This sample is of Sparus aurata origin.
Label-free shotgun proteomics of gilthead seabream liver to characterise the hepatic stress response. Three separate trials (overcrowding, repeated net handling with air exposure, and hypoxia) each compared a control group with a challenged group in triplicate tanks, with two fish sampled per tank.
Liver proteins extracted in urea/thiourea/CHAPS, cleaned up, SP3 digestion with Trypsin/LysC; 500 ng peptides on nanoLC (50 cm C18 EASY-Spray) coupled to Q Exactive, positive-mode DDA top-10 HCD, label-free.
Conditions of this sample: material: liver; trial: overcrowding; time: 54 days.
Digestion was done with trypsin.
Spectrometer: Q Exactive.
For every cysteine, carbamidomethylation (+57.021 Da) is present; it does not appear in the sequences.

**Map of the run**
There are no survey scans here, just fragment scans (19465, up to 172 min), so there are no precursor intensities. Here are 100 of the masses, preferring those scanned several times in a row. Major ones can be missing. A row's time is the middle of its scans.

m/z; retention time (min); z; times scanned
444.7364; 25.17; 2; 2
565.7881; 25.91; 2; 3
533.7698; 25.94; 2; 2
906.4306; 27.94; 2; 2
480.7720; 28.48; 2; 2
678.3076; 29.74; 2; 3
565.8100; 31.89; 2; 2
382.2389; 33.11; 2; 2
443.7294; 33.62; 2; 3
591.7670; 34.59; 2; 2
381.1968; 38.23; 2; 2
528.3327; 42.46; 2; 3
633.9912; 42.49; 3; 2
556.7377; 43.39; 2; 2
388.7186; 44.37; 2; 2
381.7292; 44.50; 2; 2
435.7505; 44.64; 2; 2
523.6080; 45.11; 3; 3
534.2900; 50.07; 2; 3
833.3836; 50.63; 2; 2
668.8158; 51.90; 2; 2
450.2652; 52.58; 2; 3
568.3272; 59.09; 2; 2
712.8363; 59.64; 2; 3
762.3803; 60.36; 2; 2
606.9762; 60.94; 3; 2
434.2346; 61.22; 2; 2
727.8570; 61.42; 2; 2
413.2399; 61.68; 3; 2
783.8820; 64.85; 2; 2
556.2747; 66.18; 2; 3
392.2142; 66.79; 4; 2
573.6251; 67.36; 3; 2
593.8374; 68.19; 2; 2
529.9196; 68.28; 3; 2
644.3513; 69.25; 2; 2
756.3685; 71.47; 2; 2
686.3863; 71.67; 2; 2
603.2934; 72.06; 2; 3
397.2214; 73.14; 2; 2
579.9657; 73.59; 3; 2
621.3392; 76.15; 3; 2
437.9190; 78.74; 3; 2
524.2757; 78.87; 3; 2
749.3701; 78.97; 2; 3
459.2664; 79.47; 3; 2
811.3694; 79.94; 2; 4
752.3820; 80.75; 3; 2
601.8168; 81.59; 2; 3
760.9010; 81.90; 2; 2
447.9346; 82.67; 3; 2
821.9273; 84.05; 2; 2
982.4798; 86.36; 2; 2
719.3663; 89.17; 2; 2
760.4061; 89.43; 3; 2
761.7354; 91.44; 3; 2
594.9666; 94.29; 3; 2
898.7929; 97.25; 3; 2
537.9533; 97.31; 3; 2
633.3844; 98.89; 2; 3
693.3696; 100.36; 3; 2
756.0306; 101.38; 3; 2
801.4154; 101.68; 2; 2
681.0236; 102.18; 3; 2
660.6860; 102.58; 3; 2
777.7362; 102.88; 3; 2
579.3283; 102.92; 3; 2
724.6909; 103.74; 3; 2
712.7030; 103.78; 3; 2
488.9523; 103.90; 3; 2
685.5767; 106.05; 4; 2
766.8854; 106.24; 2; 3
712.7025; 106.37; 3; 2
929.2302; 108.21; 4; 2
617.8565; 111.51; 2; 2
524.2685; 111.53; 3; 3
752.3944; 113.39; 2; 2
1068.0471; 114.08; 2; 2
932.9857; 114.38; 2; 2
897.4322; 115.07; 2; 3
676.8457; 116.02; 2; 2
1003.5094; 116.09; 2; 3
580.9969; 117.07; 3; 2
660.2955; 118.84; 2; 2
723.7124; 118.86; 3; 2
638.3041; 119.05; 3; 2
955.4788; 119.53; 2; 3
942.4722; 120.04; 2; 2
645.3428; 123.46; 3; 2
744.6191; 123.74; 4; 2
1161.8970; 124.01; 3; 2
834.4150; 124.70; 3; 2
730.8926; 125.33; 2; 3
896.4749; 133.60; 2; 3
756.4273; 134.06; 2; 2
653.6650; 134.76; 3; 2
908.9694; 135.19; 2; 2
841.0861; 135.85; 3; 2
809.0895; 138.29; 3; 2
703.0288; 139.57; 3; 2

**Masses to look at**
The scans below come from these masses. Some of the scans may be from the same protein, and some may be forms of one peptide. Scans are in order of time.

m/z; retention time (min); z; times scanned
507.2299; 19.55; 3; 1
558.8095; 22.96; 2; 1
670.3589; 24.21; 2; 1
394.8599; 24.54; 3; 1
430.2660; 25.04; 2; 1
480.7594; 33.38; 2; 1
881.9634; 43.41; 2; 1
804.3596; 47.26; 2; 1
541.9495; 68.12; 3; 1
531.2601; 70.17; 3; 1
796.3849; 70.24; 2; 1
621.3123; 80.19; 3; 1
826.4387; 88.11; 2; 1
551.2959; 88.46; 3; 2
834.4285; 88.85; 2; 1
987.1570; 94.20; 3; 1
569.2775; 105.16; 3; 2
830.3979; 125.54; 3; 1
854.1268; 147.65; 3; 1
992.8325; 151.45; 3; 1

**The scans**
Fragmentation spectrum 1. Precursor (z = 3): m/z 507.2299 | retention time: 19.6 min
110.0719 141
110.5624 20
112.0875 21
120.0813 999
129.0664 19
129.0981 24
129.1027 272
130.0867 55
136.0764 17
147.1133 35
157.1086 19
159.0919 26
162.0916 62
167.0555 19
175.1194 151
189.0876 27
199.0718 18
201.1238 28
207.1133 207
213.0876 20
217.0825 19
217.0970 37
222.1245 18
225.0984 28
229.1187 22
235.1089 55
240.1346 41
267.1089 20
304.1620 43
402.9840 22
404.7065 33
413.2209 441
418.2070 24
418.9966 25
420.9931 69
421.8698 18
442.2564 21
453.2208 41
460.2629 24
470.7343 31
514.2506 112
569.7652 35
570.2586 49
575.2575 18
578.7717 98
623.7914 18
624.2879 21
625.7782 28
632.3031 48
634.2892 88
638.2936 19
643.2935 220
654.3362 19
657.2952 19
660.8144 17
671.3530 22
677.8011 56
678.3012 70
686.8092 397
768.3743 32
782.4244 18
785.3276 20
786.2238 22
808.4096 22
Annotated peaks:
175.1194: y1
304.1620: y2
460.2629: y3
413.2209: y6++
470.7343: y7++
514.2506: y8++
578.7717: y9++
643.2935: y10++
686.8092: y11++
235.1089: b2
157.1086: y1-H2O
442.2564: y3-H2O
222.1245: y3-NH3++
671.3530: y5-NH3
808.4096: y6-NH3
404.7065: y6-NH3++
569.7652: y9-H2O++
570.2586: y9-NH3++
634.2892: y10-H2O++
677.8011: y11-H2O++
678.3012: y11-NH3++
217.0970: b2-H2O
207.1133: a2
189.0876: int. SE-CO
199.0718: int. SE-H2O
201.1238: int. VE-CO
217.0825: int. SE
229.1187: int. VE
110.0719: imm(H)
112.0875: imm(R-NH3)
120.0813: imm(F)
Putative peptide: FSEESDHVERER - confident

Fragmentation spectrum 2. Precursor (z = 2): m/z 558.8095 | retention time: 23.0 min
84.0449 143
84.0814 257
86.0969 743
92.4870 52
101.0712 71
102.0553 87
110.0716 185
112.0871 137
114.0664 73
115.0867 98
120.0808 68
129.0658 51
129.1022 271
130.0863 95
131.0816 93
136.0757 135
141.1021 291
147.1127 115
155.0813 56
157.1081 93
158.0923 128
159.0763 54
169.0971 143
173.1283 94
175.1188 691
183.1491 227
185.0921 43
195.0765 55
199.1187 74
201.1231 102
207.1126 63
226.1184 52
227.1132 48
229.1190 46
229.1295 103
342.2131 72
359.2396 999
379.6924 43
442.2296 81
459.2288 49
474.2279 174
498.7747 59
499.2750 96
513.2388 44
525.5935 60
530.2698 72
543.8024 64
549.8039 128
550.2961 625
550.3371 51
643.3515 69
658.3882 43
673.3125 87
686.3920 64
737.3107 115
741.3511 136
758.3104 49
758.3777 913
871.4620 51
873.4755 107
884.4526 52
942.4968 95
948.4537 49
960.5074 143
Annotated peaks:
175.1188: y1
359.2396: y3
658.3882: y6
873.4755: y8
960.5074: y9
459.2288: b4
530.2698: b5
643.3515: b6
758.3777: b7
379.6924: b7++
871.4620: b8
942.4968: b9
157.1081: y1-H2O
158.0923: y1-NH3
229.1295: y2-NH3
342.2131: y3-NH3
227.1132: b2-NH3
513.2388: b5-NH3
741.3511: b7-NH3
549.8039: precursor-H2O++
550.2961: precursor-NH3++
201.1231: int. LD-CO
229.1190: int. LD
84.0449: imm(Q-NH3)
86.0969: imm(L/I)
101.0712: imm(Q)
112.0871: imm(R-NH3)
Putative peptide: RSSQALDIAR - confident

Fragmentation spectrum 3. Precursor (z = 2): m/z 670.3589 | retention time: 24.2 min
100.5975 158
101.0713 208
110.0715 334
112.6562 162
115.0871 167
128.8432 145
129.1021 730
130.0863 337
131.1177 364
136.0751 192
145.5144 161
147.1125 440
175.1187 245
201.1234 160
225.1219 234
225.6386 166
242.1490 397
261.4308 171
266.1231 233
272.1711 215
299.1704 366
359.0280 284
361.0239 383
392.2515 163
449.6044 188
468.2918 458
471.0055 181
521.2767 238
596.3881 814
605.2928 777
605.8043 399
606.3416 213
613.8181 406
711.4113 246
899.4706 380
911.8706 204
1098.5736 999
Annotated peaks:
175.1187: y1
272.1711: y2
468.2918: y4
596.3881: y5
711.4113: y6
899.4706: y8
521.2767: y10++
1098.5736: y11
613.8181: y12++
242.1490: b2
299.1704: b3
225.1219: b2-NH3
101.0713: imm(Q)
Putative peptide: IQGAAGMDKPVPR - confident

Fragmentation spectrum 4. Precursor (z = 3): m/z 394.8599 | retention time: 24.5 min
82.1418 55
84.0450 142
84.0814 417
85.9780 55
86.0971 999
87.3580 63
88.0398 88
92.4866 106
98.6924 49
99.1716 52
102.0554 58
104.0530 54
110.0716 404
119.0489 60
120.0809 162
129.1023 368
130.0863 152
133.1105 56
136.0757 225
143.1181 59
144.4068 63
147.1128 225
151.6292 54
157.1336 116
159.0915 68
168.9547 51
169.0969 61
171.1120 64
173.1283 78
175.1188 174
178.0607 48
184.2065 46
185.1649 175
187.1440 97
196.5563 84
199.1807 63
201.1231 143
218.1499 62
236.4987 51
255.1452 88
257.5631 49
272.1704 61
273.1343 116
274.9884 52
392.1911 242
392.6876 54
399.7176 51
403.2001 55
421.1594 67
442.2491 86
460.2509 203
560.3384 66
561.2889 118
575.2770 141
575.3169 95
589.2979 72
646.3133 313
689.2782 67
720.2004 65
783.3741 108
Annotated peaks:
175.1188: y1
272.1704: y2
460.2509: y4
575.2770: y5
646.3133: y6
783.3741: y7
392.1911: y7++
255.1452: y2-NH3
88.0398: imm(D)
110.0716: imm(H)
159.0915: imm(W)
Putative peptide: VNWHADTSPR - confident

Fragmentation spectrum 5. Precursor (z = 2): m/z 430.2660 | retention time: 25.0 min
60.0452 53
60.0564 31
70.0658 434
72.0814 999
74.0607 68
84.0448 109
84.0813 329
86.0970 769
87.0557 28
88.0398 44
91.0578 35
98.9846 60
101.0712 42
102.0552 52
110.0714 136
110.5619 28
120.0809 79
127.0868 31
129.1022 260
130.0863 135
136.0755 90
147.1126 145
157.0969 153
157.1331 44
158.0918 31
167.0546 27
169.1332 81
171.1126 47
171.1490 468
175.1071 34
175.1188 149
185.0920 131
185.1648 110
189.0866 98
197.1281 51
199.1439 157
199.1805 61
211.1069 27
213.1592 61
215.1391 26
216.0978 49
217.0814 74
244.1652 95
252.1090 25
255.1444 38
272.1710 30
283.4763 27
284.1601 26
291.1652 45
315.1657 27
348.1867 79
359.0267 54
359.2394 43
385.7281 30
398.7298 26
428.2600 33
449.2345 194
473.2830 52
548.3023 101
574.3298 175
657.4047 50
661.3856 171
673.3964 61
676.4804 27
Annotated peaks:
147.1126: y1
291.1652: y3
348.1867: y4
449.2345: y5
548.3023: y6
661.3856: y7
199.1439: b2
129.1022: y1-H2O
130.0863: y1-NH3
171.1490: a2
185.1648: int. VI-CO
213.1592: int. VI
216.0978: int. TGG
315.1657: int. VTGG
60.0452: imm(S)
72.0814: imm(V)
74.0607: imm(T)
84.0813: imm(K-NH3)
86.0970: imm(L/I)
Putative peptide: VVIVTGGSK - confident

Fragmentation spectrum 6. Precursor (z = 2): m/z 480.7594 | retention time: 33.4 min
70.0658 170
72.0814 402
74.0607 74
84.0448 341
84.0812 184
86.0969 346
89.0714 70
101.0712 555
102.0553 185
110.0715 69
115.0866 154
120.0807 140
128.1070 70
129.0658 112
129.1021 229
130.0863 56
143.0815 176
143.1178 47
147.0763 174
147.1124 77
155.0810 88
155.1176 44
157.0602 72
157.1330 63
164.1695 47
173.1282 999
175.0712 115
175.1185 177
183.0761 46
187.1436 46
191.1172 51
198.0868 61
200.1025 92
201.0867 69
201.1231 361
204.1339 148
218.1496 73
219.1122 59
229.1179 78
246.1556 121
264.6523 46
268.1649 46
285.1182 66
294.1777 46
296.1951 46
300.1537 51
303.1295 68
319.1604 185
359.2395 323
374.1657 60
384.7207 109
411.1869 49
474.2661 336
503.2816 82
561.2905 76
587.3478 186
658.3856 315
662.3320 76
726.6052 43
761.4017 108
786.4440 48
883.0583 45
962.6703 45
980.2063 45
Against scan 2, this peptide measures about 156.10 Da lighter. The peaks in common include scan 2's y1, y3 and y6. Moved by the same mass: scan 2's b4 to 303.1295 (b3 here), b5 to 374.1657 (b4 here).
Annotated peaks:
175.1185: y1
246.1556: y2
359.2395: y3
474.2661: y4
587.3478: y5
294.1777: y5++
658.3856: y6
786.4440: y7
175.0712: b2
303.1295: b3
374.1657: b4
384.7207: y7-H2O++
157.0602: b2-H2O
285.1182: b3-H2O
147.0763: a2
300.1537: int. ALD
84.0448: imm(Q-NH3)
86.0969: imm(L/I)
101.0712: imm(Q)
Putative peptide: SSQALDIAR - confident

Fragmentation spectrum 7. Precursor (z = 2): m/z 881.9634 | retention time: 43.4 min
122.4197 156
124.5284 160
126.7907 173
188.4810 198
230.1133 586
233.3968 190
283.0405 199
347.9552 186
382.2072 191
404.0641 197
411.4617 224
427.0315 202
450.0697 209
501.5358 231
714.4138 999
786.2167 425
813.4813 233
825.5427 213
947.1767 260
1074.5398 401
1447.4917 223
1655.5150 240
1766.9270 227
Annotated peaks:
714.4138: y7
813.4813: y8
230.1133: b2
Putative peptide: TQISSSSSTAVPVNTGVK - tentative

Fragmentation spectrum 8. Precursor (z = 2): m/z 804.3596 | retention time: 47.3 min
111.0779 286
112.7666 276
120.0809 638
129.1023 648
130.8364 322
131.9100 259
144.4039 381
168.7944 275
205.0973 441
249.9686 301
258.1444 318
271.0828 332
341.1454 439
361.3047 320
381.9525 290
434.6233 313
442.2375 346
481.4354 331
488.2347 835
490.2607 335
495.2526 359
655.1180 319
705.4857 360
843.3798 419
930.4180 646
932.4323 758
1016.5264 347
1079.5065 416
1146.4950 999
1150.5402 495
Annotated peaks:
495.2526: y5
843.3798: y9
930.4180: y10
1146.4950: y12
205.0973: b2
129.1023: y1-H2O
258.1444: int. GSL
120.0809: imm(F)
Putative peptide: FGGSLSESSSSSSGGFK - fairly confident

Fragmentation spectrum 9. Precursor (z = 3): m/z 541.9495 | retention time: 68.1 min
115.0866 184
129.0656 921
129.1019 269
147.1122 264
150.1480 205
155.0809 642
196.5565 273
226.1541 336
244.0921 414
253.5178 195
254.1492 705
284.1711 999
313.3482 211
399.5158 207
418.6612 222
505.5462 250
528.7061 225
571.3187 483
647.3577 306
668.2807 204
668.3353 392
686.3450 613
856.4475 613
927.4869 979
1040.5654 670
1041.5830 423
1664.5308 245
Annotated peaks:
147.1122: y1
284.1711: y2
571.3187: y5
686.3450: y6
856.4475: y8
927.4869: y9
1040.5654: y10
647.3577: y13++
129.0656: b2
244.0921: b3
129.1019: y1-H2O
668.3353: y6-H2O
155.0809: int. PG
254.1492: int. PGV
Putative peptide: GADSPGVLAAVDSTVHK - confident

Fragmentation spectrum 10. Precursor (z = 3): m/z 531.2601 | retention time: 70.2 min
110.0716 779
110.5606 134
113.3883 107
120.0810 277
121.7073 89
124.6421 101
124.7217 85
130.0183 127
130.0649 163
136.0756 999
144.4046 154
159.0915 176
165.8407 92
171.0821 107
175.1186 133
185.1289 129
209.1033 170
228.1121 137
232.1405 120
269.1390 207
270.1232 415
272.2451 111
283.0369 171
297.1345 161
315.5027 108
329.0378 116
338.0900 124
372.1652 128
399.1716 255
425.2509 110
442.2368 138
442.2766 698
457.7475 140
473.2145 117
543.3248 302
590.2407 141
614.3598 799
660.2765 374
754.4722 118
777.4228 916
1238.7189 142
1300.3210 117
Annotated peaks:
175.1186: y1
232.1405: y2
442.2766: y4
543.3248: y5
614.3598: y6
777.4228: y7
457.7475: y8++
425.2509: y4-NH3
297.1345: b2-H2O
660.2765: b5-H2O
399.1716: b6-H2O++
209.1033: int. AH
372.1652: int. AHY
473.2145: int. HYAT
110.0716: imm(H)
136.0756: imm(Y)
159.0915: imm(W)
Putative peptide: QWYEAHYATPLGR - confident

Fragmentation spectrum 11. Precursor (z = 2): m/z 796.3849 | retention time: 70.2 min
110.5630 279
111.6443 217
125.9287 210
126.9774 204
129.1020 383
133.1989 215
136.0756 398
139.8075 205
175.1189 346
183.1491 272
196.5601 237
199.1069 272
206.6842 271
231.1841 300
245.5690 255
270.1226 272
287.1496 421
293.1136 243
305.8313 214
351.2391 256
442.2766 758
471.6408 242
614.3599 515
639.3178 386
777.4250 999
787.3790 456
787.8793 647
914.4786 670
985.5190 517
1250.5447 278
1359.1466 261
The same neutral mass as scan 10, in a different charge state and at about the same time. Shared peaks include that scan's y1, y4, y6 and y7.
Annotated peaks:
175.1189: y1
442.2766: y4
614.3599: y6
777.4250: y7
914.4786: y8
985.5190: y9
639.3178: y11++
287.1496: a2
787.3790: precursor-H2O++
787.8793: precursor-NH3++
199.1069: int. TP
293.1136: int. YE
136.0756: imm(Y)
Putative peptide: QWYEAHYATPLGR - confident

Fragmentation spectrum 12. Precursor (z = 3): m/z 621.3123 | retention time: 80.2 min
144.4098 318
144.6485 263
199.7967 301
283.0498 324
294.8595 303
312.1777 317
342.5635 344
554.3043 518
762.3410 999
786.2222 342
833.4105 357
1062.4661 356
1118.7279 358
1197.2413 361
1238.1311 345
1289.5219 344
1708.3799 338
Annotated peaks:
312.1777: y2
554.3043: y4
762.3410: b6
1062.4661: b9
Putative peptide: RDYPTEVSNFVLEHR - fairly confident

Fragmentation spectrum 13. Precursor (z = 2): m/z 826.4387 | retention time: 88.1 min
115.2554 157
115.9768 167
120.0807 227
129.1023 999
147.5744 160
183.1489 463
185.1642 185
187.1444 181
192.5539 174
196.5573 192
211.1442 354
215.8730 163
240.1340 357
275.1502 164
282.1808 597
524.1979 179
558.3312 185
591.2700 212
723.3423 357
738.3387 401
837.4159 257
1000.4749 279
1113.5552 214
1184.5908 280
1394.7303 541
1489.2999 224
Annotated peaks:
591.2700: y5
738.3387: y6
837.4159: y7
1000.4749: y8
1113.5552: y9
1184.5908: y10
1394.7303: y12
129.1023: y1-H2O
240.1340: b2-H2O
282.1808: int. PLA
558.3312: int. PLALY
120.0807: imm(F)
Putative peptide: EKPLALYVFSQDNK - confident

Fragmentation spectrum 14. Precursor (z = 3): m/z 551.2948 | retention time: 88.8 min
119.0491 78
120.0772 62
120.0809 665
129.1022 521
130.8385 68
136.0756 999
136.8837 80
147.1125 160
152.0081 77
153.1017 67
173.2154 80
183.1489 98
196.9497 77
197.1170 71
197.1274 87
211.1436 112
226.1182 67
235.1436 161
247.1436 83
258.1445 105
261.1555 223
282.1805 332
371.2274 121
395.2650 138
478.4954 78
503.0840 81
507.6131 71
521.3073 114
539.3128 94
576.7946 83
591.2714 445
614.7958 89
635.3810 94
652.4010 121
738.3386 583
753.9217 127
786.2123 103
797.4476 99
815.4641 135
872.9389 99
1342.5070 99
Annotated peaks:
147.1125: y1
261.1555: y2
591.2714: y5
738.3386: y6
258.1445: b2
539.3128: b5
652.4010: b6
815.4641: b7
129.1022: y1-H2O
521.3073: b5-H2O
635.3810: b6-NH3
797.4476: b7-H2O
183.1489: int. PL-CO
211.1436: int. PL
247.1436: int. VF
282.1805: int. PLA
395.2650: int. PLAL
120.0809: imm(F)
136.0756: imm(Y)
Putative peptide: EKPLALYVFSQDNK - confident

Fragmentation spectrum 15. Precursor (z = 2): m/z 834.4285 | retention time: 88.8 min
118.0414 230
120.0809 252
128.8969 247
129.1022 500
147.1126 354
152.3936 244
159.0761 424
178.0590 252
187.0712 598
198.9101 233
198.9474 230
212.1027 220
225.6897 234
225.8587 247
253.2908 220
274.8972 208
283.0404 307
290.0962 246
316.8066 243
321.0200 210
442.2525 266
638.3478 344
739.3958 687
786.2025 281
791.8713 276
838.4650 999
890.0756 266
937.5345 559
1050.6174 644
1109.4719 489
Annotated peaks:
147.1126: y1
638.3478: y5
739.3958: y6
838.4650: y7
937.5345: y8
1050.6174: y9
187.0712: b2
129.1022: y1-H2O
159.0761: a2
290.0962: int. SDS
Putative peptide: GEASDSALVVTYSQLK - fairly confident

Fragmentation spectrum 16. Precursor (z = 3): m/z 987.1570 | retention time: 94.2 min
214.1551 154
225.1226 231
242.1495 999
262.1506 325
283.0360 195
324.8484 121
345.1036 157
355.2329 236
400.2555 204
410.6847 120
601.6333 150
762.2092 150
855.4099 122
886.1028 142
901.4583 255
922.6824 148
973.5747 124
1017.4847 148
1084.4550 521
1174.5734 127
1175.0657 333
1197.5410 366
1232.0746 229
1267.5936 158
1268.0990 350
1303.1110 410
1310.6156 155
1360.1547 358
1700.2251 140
Annotated peaks:
901.4583: y8
1017.4847: y18++
1232.0746: y23++
1267.5936: y24++
1303.1110: y25++
242.1495: b2
355.2329: b3
225.1226: b2-NH3
214.1551: a2
1268.0990: y24++ M+1
Putative peptide: IQIAADSGGLMERPCSLTGTPESIEQAK - fairly confident

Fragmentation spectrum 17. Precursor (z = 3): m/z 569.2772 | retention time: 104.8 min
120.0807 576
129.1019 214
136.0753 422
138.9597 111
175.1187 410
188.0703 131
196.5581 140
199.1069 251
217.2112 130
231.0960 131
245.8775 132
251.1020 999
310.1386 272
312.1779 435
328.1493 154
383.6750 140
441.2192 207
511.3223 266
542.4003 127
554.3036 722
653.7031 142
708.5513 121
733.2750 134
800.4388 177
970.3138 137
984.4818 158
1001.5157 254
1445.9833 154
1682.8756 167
Annotated peaks:
175.1187: y1
312.1779: y2
441.2192: y3
554.3036: y4
800.4388: y6
1001.5157: y8
984.4818: y8-NH3
251.1020: a2
199.1069: int. PT
231.0960: int. TE
310.1386: int. PTE-H2O
328.1493: int. PTE
120.0807: imm(F)
136.0753: imm(Y)
Putative peptide: DYPTEVSNFVLEHR - fairly confident

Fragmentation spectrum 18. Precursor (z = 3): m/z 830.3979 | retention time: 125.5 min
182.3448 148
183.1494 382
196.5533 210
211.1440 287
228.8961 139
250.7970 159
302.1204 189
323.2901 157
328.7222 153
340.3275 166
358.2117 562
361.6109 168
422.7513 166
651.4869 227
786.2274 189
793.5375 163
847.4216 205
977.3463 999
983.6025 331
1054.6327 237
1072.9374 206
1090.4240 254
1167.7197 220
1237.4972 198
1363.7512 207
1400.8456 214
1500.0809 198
Annotated peaks: no assignments
Putative peptide: unidentified

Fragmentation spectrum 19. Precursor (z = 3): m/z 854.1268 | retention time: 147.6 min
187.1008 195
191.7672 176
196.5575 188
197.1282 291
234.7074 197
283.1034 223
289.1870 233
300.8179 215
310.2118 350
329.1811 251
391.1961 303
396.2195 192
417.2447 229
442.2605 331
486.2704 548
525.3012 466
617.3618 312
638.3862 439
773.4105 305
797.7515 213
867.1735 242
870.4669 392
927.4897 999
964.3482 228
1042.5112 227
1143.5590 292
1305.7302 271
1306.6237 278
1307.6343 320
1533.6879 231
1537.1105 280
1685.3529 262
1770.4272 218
Annotated peaks:
289.1870: y3
417.2447: y4
773.4105: y8
870.4669: y9
927.4897: y10
1042.5112: y11
1143.5590: y12
1306.6237: y13
391.1961: b4
617.3618: b6
486.2704: b5-H2O
197.1282: int. PV
310.2118: int. LPV
329.1811: int. LSQ
525.3012: int. PVLSQ
638.3862: int. PVLSQI
1307.6343: y13 M+1
Putative peptide: TAAFLLPVLSQIYTDGPGDALQAAK - fairly confident

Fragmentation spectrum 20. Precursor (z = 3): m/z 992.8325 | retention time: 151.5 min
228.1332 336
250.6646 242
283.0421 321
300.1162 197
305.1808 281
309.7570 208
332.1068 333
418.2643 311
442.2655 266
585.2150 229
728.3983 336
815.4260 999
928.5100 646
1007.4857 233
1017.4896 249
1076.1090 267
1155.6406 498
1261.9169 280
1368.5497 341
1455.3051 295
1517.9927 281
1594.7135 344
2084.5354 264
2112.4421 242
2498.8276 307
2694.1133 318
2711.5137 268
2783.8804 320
Annotated peaks:
305.1808: y3
418.2643: y4
728.3983: y6
815.4260: y7
928.5100: y8
1155.6406: y10
1368.5497: b12
1594.7135: b14
228.1332: int. LN
332.1068: int. TDD
Putative peptide: STDDTTAEEFRDLLNLNLISYFLASK - fairly confident

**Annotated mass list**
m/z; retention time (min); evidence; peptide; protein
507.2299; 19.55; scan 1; FSEESDHVERER; hpxa
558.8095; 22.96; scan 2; RSSQALDIAR; si:ch211-161h7.8
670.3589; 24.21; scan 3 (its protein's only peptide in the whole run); IQGAAGMDKPVPR; Si:dkey-283j8.1 (A0A671X802) (rests on one peptide)
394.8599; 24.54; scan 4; VNWHADTSPR; MLYCD
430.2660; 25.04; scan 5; VVIVTGGSK; HSD17B14
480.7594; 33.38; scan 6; SSQALDIAR; si:ch211-161h7.8
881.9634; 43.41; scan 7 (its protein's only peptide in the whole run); TQISSSSSTAVPVNTGVK (uncertain); AHSA1, if the peptide is right (rests on one peptide)
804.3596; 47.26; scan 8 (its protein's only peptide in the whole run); FGGSLSESSSSSSGGFK; ptdss1b (rests on one peptide)
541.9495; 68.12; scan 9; GADSPGVLAAVDSTVHK; PDIA5
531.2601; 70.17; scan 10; QWYEAHYATPLGR; RPS8
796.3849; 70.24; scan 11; QWYEAHYATPLGR; RPS8
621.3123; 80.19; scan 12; RDYPTEVSNFVLEHR; US22 family protein (A0A671UJX4)
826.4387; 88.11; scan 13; EKPLALYVFSQDNK; aldh3a2b
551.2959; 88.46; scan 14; EKPLALYVFSQDNK; aldh3a2b
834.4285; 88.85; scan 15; GEASDSALVVTYSQLK; si:ch211-161h7.8
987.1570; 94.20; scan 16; IQIAADSGGLMERPCSLTGTPESIEQAK; Far upstream element-binding protein 3-like (A0A671TP45)
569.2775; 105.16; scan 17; DYPTEVSNFVLEHR; US22 family protein (A0A671UJX4)
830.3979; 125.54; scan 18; unknown; -
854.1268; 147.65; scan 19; TAAFLLPVLSQIYTDGPGDALQAAK; RNA helicase (A0A671TVN7)
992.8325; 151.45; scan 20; STDDTTAEEFRDLLNLNLISYFLASK; HSD17B14

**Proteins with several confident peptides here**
- Scans 2, 6 and 15: 3 peptides of Thiosulfate:glutathione sulfurtransferase-like (si:ch211-161h7.8, A0A671W8U0). These scans cover residues 54-69 and 140-149 of its 172 residues.
- Scans 5 and 20: 2 peptides of 17-beta-hydroxysteroid dehydrogenase 14 (HSD17B14, A0A671X6V8). These scans cover residues 9-17 and 101-126 of its 264 residues.
- Scans 12 and 17: 2 peptides of US22 family protein (LOC115579149, A0A671UJX4). These scans cover residues 4-18 of its 166 residues.